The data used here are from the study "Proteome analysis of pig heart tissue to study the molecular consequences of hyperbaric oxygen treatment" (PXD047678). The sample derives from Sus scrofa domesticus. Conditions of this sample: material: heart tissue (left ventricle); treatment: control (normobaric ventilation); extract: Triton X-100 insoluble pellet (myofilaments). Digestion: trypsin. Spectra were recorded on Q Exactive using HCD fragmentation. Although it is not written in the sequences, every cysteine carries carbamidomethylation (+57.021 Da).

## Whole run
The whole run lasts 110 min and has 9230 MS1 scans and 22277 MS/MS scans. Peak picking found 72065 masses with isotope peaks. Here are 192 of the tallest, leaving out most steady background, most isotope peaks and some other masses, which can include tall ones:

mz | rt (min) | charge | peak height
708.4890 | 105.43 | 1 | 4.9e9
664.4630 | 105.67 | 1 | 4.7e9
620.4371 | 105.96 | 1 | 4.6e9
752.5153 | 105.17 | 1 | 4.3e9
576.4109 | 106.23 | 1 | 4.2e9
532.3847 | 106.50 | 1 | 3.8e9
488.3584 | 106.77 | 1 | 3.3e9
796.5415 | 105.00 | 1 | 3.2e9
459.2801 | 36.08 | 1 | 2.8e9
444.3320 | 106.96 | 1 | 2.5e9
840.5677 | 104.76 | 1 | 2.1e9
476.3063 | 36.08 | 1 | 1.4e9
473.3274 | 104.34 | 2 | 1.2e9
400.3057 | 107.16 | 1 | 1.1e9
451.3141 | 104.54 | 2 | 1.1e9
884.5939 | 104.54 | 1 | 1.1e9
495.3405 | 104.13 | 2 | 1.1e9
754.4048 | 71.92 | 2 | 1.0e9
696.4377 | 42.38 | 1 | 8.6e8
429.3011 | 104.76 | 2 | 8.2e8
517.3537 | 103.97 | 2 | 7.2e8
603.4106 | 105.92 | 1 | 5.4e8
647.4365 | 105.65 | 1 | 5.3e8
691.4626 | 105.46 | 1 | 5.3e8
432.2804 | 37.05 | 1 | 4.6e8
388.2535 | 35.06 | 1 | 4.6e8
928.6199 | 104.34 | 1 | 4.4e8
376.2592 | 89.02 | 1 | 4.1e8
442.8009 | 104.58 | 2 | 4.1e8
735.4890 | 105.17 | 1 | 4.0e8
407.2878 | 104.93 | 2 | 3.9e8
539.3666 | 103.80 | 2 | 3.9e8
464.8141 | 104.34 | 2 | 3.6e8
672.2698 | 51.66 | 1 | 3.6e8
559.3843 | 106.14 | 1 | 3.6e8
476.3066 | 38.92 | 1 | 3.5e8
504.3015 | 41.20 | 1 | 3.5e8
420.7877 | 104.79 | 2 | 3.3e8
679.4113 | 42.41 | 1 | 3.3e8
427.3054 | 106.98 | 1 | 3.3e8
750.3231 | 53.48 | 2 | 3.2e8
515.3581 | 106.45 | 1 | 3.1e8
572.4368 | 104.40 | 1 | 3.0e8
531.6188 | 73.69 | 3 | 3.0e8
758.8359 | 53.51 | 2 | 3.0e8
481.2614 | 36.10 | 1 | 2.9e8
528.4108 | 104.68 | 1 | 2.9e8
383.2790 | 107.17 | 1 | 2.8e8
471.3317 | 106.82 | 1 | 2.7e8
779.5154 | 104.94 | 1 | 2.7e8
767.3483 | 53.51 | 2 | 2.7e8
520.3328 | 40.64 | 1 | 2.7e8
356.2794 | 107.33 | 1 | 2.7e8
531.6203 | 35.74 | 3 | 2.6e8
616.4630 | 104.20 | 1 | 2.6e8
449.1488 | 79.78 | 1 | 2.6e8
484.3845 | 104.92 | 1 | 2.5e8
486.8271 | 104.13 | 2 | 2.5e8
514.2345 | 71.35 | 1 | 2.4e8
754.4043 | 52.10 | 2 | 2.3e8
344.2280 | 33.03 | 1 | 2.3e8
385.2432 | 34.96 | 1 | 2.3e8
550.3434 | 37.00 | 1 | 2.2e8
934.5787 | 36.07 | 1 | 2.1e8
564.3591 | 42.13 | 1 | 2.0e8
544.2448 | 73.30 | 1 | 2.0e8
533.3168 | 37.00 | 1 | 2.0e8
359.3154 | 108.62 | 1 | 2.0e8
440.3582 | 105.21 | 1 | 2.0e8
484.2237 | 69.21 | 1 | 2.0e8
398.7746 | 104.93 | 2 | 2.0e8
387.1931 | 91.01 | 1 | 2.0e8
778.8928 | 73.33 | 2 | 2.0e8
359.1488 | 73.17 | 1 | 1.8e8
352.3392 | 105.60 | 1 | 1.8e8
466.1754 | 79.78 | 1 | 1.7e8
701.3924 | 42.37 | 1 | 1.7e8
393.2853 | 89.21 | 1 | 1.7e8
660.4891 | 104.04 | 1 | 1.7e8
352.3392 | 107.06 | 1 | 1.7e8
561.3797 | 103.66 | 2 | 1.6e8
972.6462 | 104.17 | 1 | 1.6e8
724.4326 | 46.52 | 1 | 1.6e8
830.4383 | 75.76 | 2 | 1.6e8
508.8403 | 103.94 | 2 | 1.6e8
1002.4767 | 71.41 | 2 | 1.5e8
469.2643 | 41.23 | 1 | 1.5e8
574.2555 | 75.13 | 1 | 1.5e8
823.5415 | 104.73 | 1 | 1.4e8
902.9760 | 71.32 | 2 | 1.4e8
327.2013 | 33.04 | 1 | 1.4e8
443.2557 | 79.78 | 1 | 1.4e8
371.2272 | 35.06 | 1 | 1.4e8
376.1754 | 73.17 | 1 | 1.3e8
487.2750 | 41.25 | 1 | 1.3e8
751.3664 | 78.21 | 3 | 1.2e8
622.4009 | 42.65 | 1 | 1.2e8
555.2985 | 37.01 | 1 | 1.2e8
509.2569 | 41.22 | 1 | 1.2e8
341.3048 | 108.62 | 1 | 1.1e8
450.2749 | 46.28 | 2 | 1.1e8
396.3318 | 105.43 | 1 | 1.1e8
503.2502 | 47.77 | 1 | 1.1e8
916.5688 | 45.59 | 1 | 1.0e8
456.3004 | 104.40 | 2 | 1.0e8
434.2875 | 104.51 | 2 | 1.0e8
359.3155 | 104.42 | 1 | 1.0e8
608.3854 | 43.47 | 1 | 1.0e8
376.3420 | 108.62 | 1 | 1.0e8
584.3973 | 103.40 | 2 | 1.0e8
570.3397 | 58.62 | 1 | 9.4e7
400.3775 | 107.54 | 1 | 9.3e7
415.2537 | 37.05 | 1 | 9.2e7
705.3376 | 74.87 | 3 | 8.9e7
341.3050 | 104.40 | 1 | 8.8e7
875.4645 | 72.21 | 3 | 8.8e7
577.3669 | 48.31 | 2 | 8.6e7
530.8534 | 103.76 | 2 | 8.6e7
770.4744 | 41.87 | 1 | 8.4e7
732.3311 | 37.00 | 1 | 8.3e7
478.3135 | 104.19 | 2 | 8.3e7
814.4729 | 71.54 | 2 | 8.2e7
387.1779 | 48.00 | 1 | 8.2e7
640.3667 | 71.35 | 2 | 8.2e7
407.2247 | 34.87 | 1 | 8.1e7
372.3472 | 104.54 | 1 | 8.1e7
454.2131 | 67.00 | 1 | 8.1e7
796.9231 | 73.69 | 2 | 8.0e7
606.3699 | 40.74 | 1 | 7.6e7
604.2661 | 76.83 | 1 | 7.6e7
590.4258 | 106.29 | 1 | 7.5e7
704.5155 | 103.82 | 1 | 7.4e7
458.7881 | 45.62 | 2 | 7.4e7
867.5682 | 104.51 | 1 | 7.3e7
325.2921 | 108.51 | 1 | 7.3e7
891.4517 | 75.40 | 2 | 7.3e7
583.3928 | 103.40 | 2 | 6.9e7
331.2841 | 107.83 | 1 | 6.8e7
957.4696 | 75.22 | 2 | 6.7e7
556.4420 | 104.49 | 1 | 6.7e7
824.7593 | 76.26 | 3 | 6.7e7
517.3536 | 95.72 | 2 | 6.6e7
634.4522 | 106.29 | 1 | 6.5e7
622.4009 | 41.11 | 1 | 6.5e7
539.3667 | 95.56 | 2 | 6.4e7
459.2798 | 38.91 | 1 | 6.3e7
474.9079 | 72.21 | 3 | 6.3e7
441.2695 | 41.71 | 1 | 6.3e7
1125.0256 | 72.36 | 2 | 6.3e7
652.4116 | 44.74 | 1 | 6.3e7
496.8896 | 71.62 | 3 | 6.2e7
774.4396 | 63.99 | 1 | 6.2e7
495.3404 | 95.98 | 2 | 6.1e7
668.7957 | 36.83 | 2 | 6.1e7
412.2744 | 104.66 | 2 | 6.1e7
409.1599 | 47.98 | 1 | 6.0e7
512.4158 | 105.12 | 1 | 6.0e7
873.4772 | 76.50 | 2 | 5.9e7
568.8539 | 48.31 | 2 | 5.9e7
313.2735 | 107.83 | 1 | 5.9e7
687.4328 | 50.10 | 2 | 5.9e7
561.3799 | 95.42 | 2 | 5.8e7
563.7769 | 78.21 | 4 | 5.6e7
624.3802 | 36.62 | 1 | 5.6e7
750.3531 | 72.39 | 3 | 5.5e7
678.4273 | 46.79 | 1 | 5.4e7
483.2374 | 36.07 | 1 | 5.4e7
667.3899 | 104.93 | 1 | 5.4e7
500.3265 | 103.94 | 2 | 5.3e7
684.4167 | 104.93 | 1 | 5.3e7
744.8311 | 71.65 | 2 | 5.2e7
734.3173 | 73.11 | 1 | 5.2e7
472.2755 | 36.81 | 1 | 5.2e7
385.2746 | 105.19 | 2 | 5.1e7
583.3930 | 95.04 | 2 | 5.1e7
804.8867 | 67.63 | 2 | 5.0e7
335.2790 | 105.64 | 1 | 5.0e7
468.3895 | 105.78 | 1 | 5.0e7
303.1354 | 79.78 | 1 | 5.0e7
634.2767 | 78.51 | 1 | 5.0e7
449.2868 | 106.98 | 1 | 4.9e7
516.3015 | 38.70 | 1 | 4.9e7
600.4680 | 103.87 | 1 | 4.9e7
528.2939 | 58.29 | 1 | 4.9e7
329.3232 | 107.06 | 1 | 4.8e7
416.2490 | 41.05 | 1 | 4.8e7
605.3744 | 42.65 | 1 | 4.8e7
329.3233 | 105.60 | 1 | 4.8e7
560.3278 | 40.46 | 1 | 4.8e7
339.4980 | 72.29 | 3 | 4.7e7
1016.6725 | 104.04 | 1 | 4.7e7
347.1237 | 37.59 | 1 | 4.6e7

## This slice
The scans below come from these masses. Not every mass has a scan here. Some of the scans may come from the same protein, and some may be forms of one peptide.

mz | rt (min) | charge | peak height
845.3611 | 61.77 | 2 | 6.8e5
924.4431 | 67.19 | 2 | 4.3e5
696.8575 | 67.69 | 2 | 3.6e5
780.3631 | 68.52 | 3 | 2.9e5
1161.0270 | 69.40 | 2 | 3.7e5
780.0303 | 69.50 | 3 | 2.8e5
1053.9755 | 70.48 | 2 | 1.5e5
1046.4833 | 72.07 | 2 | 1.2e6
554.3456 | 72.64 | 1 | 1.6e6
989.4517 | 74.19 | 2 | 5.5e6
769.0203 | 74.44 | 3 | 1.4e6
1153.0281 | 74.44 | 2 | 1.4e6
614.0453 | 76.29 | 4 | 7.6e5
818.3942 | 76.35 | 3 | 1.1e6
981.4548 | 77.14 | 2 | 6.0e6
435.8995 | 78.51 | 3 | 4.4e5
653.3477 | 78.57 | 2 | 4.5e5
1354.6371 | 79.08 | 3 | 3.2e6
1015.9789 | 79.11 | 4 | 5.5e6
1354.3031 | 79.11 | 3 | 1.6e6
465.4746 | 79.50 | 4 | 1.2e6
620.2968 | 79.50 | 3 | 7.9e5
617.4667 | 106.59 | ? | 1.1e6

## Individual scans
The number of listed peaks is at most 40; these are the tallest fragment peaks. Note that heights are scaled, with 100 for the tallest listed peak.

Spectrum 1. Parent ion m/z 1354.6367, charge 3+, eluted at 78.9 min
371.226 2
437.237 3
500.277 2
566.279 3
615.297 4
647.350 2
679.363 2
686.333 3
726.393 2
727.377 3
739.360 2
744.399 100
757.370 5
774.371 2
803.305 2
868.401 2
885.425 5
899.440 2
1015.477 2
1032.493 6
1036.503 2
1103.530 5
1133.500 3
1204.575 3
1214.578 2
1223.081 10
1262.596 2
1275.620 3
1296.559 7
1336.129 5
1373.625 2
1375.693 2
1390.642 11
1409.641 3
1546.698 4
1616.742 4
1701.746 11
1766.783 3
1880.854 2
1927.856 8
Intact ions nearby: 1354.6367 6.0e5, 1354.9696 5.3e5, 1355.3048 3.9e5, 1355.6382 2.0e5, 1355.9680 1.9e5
Candidates:
- KEIEDAAQFATADPEPPLEELGYHIYCNDPPFEVR via the M+1 peak (0.99)
Protein: Pyruvate dehydrogenase E1 component subunit alpha, somatic form, mitochondrial (PDHA1, P29804)
Ions assigned:
371.226  b3
437.237  int. EPPL
500.277  b4
566.279  int. PPLEE
615.297  b5
647.350  y5
679.363  int. PPLEEL
686.333  b6
726.393  y6-H2O
727.377  y6-NH3
739.360  b7-H2O
744.399  y6
757.370  b7
868.401  b8-NH3
885.425  b8
1015.477  b9-NH3
1032.493  b9
1103.530  b10
1133.500  y9
1204.575  b11
1214.578  y20-NH3(2+)
1223.081  y20(2+)
1275.620  b12
1296.559  y10
1336.129  y22(2+)
1373.625  b13-NH3
1390.642  b13
1409.641  y11
1546.698  y12
1616.742  b15
1766.783  y14

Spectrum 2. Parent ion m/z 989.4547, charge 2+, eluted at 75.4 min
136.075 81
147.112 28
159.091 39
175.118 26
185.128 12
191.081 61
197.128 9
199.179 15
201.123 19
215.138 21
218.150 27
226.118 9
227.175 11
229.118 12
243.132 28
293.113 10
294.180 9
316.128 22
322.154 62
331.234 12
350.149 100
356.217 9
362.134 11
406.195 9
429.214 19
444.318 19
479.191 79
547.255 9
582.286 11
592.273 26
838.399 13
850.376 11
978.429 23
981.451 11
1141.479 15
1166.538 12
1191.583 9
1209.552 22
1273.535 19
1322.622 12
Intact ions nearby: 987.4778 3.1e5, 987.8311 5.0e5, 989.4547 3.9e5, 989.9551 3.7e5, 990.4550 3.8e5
Candidates:
- YWELIYEDCM[+15.9949]DLIAK (0.99)
Protein: Citrate synthase, mitochondrial (CS, P00889)
Ions assigned:
136.075  imm. Y
147.112  y1
159.091  imm. W
185.128  int. IA
199.179  int. LI-CO
201.123  y2-NH3
215.138  int. EL-CO
218.150  y2
227.175  int. LI
229.118  int. DL
243.132  int. EL
293.113  int. YE
316.128  int. WE
322.154  a2
331.234  y3
350.149  b2
356.217  int. ELI
406.195  int. IYE
429.214  int. WEL
444.318  y4
479.191  b3
592.273  b4
1273.535  y10
1322.622  y11-CH4SO

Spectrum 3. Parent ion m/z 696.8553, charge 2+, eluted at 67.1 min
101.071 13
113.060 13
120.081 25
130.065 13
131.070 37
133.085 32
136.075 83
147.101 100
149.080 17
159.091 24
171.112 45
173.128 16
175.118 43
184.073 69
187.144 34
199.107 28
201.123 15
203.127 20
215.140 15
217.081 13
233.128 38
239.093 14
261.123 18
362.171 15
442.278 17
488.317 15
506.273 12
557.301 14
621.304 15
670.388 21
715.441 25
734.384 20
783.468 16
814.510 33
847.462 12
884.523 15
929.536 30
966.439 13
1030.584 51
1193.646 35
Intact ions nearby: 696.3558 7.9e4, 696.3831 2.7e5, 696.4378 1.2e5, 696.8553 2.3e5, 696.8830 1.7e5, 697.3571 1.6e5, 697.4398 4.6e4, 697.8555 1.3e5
Candidates:
- LSDETLLDIM[+15.9949]AR (0.90)
Protein: Hexokinase-2 (HKDC1, A0A8D0YV73)
Ions assigned:
173.128  a2
175.118  y1
201.123  b2
442.278  y4-CH4SO
506.273  y4
557.301  y5-CH4SO
621.304  y5
670.388  y6-CH4SO
734.384  y6
783.468  y7-CH4SO
847.462  y7
884.523  y8-CH4SO
Further peaks fit a co-eluting peptide: TPYTDVNIVTIR, charge 2, m/z 696.38; its peaks: b2 199.107, b3 362.171, y4 488.317, y6 715.441, y7 814.510, y8 929.536, y9 1030.584, y10 1193.646

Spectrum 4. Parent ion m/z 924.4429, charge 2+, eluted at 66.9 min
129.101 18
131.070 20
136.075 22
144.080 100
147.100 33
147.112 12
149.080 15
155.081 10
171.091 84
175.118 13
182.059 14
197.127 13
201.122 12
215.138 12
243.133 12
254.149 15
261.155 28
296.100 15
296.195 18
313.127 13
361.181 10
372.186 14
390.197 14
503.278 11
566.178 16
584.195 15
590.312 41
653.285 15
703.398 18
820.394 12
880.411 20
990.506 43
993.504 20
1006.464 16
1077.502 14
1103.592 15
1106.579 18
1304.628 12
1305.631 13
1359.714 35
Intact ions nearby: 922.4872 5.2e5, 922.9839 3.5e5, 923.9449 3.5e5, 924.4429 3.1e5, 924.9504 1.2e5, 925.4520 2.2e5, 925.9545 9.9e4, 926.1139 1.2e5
Candidates:
- TIYDKMVDEYSLN[+0.9840]AGK (0.70)
Protein: Hexokinase-2 (HKDC1, A0A8D0YV73), if the peptide is right
Ions assigned:
129.101  y1-H2O
136.075  imm. Y
147.112  y1
197.127  b2-H2O
215.138  b2
372.186  y4-H2O
390.197  y4
503.278  y5
590.312  y6

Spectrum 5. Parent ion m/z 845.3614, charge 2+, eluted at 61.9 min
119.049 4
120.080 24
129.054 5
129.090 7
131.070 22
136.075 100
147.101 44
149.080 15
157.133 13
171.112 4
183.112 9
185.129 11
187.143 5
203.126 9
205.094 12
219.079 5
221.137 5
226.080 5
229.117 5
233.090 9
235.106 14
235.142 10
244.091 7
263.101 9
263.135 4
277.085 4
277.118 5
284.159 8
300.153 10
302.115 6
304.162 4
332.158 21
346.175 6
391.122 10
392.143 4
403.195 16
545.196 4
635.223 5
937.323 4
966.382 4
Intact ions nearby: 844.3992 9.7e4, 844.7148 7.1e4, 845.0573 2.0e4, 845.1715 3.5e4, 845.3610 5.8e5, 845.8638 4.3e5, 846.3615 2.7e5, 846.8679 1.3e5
Candidates: not identified

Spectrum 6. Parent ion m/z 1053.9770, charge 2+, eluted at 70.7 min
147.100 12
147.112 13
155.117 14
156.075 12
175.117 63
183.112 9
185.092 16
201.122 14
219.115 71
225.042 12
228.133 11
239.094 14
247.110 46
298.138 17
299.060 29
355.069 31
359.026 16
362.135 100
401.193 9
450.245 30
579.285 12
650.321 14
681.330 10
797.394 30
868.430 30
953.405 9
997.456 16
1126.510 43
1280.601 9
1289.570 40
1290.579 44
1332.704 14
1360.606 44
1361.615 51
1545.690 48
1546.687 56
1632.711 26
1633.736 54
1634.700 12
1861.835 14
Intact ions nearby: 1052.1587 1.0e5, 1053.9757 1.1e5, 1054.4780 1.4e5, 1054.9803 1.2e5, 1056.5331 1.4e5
Candidates:
- M[+15.9949]VDLSGQAYEEAFAEFQR (0.99)
Protein: Myomesin-1 (MYOM1, A0A480KXA1)
Ions assigned:
175.117  y1
183.112  b2-CH4SO
201.122  int. LS
219.115  a2
247.110  b2
298.138  b3-CH4SO
362.135  b3
450.245  y3
579.285  y4
650.321  y5
797.394  y6
868.430  y7
997.456  y8
1126.510  y9
1289.570  y10
1290.579  y10 iso1
1360.606  y11
1361.615  y11 iso1
1545.690  y13
1546.687  y13 iso1
1632.711  y14

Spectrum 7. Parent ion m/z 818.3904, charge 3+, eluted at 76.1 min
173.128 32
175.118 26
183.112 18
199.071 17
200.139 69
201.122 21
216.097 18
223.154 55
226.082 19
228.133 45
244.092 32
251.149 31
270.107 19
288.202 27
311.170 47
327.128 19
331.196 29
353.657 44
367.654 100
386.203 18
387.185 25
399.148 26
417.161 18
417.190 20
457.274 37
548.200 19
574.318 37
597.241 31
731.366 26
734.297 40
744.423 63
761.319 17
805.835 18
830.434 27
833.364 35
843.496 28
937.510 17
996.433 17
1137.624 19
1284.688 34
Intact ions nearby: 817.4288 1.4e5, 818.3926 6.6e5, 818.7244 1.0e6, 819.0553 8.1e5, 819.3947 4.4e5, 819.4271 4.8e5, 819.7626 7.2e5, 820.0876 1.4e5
Candidates:
- HIDCAHVYQNENEVGLGLQEK (0.90)
Protein: Aldo-keto reductase family 1 member B1 (AKR1B1, P80276)
Ions assigned:
216.097  int. NE-CO
223.154  a2
226.082  int. NE-H2O
228.133  int. GLG
244.092  int. NE
251.149  b2
367.654  b6(2+)
386.203  y3-H2O
387.185  y3-NH3
417.190  b7(2+)
574.318  y5
597.241  b5
734.297  b6
744.423  y7
805.835  b13(2+)
833.364  b7
843.496  y8
996.433  b8

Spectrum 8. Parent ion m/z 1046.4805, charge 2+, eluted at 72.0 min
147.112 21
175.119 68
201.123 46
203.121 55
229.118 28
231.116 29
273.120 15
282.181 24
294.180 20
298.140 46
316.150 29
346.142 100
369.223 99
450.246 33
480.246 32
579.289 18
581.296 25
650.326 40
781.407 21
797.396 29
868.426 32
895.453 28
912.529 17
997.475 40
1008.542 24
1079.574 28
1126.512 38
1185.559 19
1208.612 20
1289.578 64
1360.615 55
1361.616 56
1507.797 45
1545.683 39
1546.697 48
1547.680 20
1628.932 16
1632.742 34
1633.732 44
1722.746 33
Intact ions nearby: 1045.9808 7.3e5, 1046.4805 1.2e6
Candidates:
- MVDLSGQAYEEAFAEFQR via the M+1 peak (0.99)
Protein: Myomesin-1 (MYOM1, A0A480KXA1)
Ions assigned:
175.119  y1
201.123  int. LS
203.121  a2
229.118  int. DL
231.116  b2
273.120  int. SGQ
298.140  int. DLS-H2O
316.150  int. DLS
346.142  b3
450.246  y3
579.289  y4
650.326  y5
797.396  y6
868.426  y7
997.475  y8
1126.512  y9
1289.578  y10
1360.615  y11
1361.616  y11 iso1
1545.683  y13
1546.697  y13 iso1
1632.742  y14
1633.732  y14 iso1

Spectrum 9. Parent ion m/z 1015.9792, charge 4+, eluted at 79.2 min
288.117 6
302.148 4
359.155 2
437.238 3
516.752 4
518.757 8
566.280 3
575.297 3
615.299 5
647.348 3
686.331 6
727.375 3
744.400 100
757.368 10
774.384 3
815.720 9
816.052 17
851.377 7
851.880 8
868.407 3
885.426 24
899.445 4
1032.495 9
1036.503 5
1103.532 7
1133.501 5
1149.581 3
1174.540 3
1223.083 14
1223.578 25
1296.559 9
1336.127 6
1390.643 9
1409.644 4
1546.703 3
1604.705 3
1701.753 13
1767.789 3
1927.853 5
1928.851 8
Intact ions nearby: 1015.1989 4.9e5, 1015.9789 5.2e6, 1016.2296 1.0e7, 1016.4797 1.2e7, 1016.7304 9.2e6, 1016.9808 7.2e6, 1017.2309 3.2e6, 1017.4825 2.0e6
Candidates:
- KEIEDAAQFATADPEPPLEELGYHIYCNDPPFEVR (0.90)
Protein: Pyruvate dehydrogenase E1 component subunit alpha, somatic form, mitochondrial (PDHA1, P29804)
Ions assigned:
288.117  int. TAD
359.155  int. ATAD
437.238  int. EPPL
516.752  b9(2+)
566.280  int. PPLEE
615.299  b5
647.348  y5
686.331  b6
727.375  y6-NH3
744.400  y6
757.368  b7
815.720  y20(3+)
816.052  y20(3+) iso1
868.407  b8-NH3
885.426  b8
1032.495  b9
1103.532  b10
1133.501  y9
1174.540  y19(2+)
1223.083  y20(2+)
1223.578  y20(2+) iso1
1296.559  y10
1336.127  y22(2+)
1390.643  b13
1409.644  y11
1546.703  y12

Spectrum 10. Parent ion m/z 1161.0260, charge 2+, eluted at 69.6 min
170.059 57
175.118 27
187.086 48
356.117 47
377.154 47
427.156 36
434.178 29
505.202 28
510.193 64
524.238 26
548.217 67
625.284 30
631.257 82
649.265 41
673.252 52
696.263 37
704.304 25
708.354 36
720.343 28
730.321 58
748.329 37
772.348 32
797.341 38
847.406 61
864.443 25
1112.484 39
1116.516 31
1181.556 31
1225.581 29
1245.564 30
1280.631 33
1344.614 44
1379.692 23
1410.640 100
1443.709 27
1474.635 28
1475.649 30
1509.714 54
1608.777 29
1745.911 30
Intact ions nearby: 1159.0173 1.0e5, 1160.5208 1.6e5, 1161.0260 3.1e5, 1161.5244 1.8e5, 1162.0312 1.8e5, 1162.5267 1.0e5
Candidates:
- [-17.0265]-QQHGNTVVGQITVDM[+15.9949]MYGGMR (0.45)
- [-17.0265]-QQHGNTVVGQITVDMM[+15.9949]YGGMR (0.35)
- [-17.0265]-QQHGNTVVGQITVDMMYGGM[+15.9949]R (0.10)
Protein: Citrate synthase, mitochondrial (CS, P00889)
Ions assigned for the leading candidate:
175.118  y1
377.154  b3
434.178  b4
548.217  b5
631.257  b6-H2O
649.265  b6
730.321  b7-H2O
748.329  b7
797.341  y7-CH4SO
847.406  b8
1112.484  y10-CH4SO
1410.640  y13-CH4SO
1474.635  y13
1475.649  y13 iso1
1509.714  y14-CH4SO
1608.777  y15-CH4SO

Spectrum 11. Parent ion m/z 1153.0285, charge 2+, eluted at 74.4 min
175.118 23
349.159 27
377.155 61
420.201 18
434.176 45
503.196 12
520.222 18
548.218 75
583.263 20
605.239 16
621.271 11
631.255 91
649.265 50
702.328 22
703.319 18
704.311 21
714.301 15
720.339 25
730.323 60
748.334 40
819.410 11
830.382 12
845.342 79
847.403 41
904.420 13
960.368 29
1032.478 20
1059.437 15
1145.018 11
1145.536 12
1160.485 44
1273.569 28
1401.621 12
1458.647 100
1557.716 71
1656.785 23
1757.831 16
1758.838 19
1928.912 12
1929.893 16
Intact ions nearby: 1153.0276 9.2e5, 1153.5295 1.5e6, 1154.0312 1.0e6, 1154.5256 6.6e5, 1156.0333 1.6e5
Candidates:
- [-17.0265]-QQHGNTVVGQITVDMMYGGMR (0.99)
Protein: Citrate synthase, mitochondrial (CS, P00889)
Ions assigned:
175.118  y1
349.159  a3
377.155  b3
420.201  y4
434.176  b4
520.222  a5
548.218  b5
583.263  y5
621.271  a6
631.255  b6-H2O
649.265  b6
714.301  y6
720.339  a7
730.323  b7-H2O
748.334  b7
819.410  a8
830.382  b8-NH3
845.342  y7
847.403  b8
904.420  b9
960.368  y8
1032.478  b10
1059.437  y9
1160.485  y10
1273.569  y11
1401.621  y12
1458.647  y13
1557.716  y14
1656.785  y15
1757.831  y16
1758.838  y16 iso1

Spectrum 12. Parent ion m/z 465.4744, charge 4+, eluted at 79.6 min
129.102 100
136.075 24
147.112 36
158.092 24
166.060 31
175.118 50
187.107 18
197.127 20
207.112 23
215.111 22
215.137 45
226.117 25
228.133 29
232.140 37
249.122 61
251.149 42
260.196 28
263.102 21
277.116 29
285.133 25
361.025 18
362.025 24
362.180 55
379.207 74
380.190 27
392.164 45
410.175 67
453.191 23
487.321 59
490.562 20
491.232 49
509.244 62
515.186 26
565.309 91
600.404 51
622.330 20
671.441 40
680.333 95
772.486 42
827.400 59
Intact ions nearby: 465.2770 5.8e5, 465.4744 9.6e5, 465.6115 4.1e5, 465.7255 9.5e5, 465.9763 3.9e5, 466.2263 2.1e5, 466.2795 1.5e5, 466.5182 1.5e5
Candidates:
- FEIHFDDKFDVSFGR (0.99)
Protein: Myomesin-1 (MYOM1, A0A480KXA1)
Ions assigned:
158.092  y1-NH3
175.118  y1
187.107  int. VS
215.111  y2-NH3
232.140  y2
249.122  a2
251.149  int. IH
263.102  int. FD
277.116  b2
285.133  int. HF
362.180  y3-NH3
379.207  y3
380.190  int. EIH
490.562  y12(3+)
509.244  b4-H2O
515.186  int. HFDD
565.309  y5
680.333  y6
827.400  y7
Further peaks fit a co-eluting peptide: HGNTVLTALGGILK, charge 3, m/z 465.28; its peaks: y1 147.112, y2 260.196, b4 410.175, y5 487.321, y6 600.404, b6 622.330, y7 671.441, y8 772.486

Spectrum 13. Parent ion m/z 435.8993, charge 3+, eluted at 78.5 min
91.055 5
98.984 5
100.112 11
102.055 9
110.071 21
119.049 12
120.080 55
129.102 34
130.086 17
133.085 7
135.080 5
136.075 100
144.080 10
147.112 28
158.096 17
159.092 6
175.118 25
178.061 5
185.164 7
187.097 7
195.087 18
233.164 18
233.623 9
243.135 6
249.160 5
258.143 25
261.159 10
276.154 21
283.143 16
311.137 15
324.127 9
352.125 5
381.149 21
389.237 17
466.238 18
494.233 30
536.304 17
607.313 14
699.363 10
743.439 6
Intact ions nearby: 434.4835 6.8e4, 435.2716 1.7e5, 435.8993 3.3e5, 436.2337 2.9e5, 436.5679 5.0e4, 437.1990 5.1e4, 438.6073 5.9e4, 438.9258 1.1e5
Candidates:
- GHEGILYFIEK (0.99)
Protein: Myomesin-1 (MYOM1, A0A480KXA1)
Ions assigned:
102.055  imm. E
110.071  imm. H
120.080  imm. F
129.102  y1-H2O
130.086  y1-NH3
136.075  imm. Y
147.112  y1
195.087  b2
233.164  int. FI-CO
243.135  int. IE
258.143  y2-H2O
261.159  int. FI
276.154  y2
283.143  int. YF-CO
311.137  int. YF
324.127  b3
381.149  b4
389.237  y3
466.238  a5
494.233  b5
536.304  y4
607.313  b6
699.363  y5

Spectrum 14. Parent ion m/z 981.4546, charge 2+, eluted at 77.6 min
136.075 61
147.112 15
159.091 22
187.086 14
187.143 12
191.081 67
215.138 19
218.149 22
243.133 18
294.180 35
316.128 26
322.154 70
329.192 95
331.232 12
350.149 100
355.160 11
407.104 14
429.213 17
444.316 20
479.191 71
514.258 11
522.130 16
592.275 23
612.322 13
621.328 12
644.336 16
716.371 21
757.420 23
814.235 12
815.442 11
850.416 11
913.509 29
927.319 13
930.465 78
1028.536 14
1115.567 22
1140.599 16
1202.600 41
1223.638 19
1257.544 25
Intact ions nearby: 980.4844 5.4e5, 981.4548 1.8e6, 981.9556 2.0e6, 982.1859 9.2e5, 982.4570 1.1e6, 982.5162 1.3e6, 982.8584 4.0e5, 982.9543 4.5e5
Relative to scan 2, the neutral mass is about 16.00 Da lighter. Recurring here: that scan's b2, b3, b4, y1, y2, y3 and y4. Shifted by that mass: scan 2's y10 to 1257.544.
Candidates:
- YWELIYEDCMDLIAK (0.99)
Protein: Citrate synthase, mitochondrial (CS, P00889)
Ions assigned:
136.075  imm. Y
147.112  y1
159.091  imm. W
218.149  y2
322.154  a2
331.232  y3
350.149  b2
407.104  int. DCM
429.213  int. WEL
444.316  y4
479.191  b3
522.130  int. DCMD
592.275  b4
850.416  y7
1257.544  y10

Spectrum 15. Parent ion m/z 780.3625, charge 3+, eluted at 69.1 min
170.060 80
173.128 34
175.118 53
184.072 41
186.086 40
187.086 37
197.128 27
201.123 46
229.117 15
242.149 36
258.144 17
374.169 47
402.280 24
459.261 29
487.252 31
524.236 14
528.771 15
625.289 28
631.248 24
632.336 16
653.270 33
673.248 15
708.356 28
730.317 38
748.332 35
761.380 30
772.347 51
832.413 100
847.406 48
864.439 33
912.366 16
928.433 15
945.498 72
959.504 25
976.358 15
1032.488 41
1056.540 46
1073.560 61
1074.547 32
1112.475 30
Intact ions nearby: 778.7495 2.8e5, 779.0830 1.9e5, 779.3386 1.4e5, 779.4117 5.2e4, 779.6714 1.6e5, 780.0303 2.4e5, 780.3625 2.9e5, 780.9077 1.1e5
Candidates:
- QQHGNTVVGQITVDMM[+15.9949]YGGMR via the M+1 peak (0.30)
- QQHGNTVVGQITVDM[+15.9949]MYGGMR via the M+1 peak (0.25)
Protein: Citrate synthase, mitochondrial (CS, P00889), if the peptide is right
Ions assigned for the leading candidate:
175.118  y1
632.336  b12(2+)
748.332  b7-NH3
847.406  b8-NH3
864.439  b8
912.366  y8-CH4SO
976.358  y8
1032.488  b10-NH3

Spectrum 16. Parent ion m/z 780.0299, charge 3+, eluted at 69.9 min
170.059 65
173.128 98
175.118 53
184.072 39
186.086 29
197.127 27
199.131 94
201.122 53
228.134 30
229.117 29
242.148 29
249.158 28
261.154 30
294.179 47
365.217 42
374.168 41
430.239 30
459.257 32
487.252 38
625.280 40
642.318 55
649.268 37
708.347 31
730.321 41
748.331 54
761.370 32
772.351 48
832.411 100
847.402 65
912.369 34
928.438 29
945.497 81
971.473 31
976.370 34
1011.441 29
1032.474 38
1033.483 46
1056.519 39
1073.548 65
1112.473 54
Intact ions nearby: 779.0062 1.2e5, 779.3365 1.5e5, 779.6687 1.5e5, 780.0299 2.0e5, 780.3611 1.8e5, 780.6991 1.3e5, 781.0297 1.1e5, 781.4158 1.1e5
Candidates:
- QQHGNTVVGQITVDMM[+15.9949]YGGMR (0.30)
- QQHGNTVVGQITVDM[+15.9949]MYGGMR (0.25)
Protein: Citrate synthase, mitochondrial (CS, P00889), if the peptide is right
Ions assigned for the leading candidate:
175.118  y1
649.268  b6-NH3
748.331  b7-NH3
847.402  b8-NH3
912.369  y8-CH4SO
976.370  y8
1011.441  y9-CH4SO
1032.474  b10-NH3
1033.483  b10-NH3 iso1

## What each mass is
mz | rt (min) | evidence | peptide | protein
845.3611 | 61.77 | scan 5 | unknown | -
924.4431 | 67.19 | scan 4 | TIYDKMVDEYSLN[+0.9840]AGK (uncertain) | HKDC1, if the peptide is right
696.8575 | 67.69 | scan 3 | LSDETLLDIM[+15.9949]AR | HKDC1
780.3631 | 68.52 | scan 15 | QQHGNTVVGQITVDMM[+15.9949]YGGMR via the M+1 peak (only a guess) | CS, if the peptide is right
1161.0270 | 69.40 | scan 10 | [-17.0265]-QQHGNTVVGQITVDM[+15.9949]MYGGMR (site uncertain) | CS
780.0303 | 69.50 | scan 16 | QQHGNTVVGQITVDMM[+15.9949]YGGMR (only a guess) | CS, if the peptide is right
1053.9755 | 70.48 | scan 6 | M[+15.9949]VDLSGQAYEEAFAEFQR | MYOM1
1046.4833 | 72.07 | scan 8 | MVDLSGQAYEEAFAEFQR via the M+1 peak | MYOM1
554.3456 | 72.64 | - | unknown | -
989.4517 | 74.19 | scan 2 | YWELIYEDCM[+15.9949]DLIAK | CS
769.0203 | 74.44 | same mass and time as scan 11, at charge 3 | [-17.0265]-QQHGNTVVGQITVDMMYGGMR | CS
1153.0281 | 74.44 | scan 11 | [-17.0265]-QQHGNTVVGQITVDMMYGGMR | CS
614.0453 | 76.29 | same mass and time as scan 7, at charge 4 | HIDCAHVYQNENEVGLGLQEK | AKR1B1
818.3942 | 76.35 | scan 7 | HIDCAHVYQNENEVGLGLQEK | AKR1B1
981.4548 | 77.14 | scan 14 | YWELIYEDCMDLIAK | CS
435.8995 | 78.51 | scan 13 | GHEGILYFIEK | MYOM1
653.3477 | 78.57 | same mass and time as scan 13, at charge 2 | GHEGILYFIEK | MYOM1
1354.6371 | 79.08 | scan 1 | KEIEDAAQFATADPEPPLEELGYHIYCNDPPFEVR via the M+1 peak | PDHA1
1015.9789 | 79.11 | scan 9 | KEIEDAAQFATADPEPPLEELGYHIYCNDPPFEVR | PDHA1
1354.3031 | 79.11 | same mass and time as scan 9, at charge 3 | KEIEDAAQFATADPEPPLEELGYHIYCNDPPFEVR | PDHA1
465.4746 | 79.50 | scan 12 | FEIHFDDKFDVSFGR | MYOM1
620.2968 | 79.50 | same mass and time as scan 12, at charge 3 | FEIHFDDKFDVSFGR | MYOM1
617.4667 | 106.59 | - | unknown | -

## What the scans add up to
- Scans 2, 10, 11 and 14: 2 peptides of Citrate synthase, mitochondrial (CS, P00889). These scans cover residues 53-73 and 194-208 of its 464 residues. Scans 15 and 16 may belong here too.
- Scans 6, 8, 12 and 13: 3 peptides of Myomesin-1 (MYOM1, A0A480KXA1). These scans cover residues 371-385, 633-643 and 1511-1528 of its 1656 residues.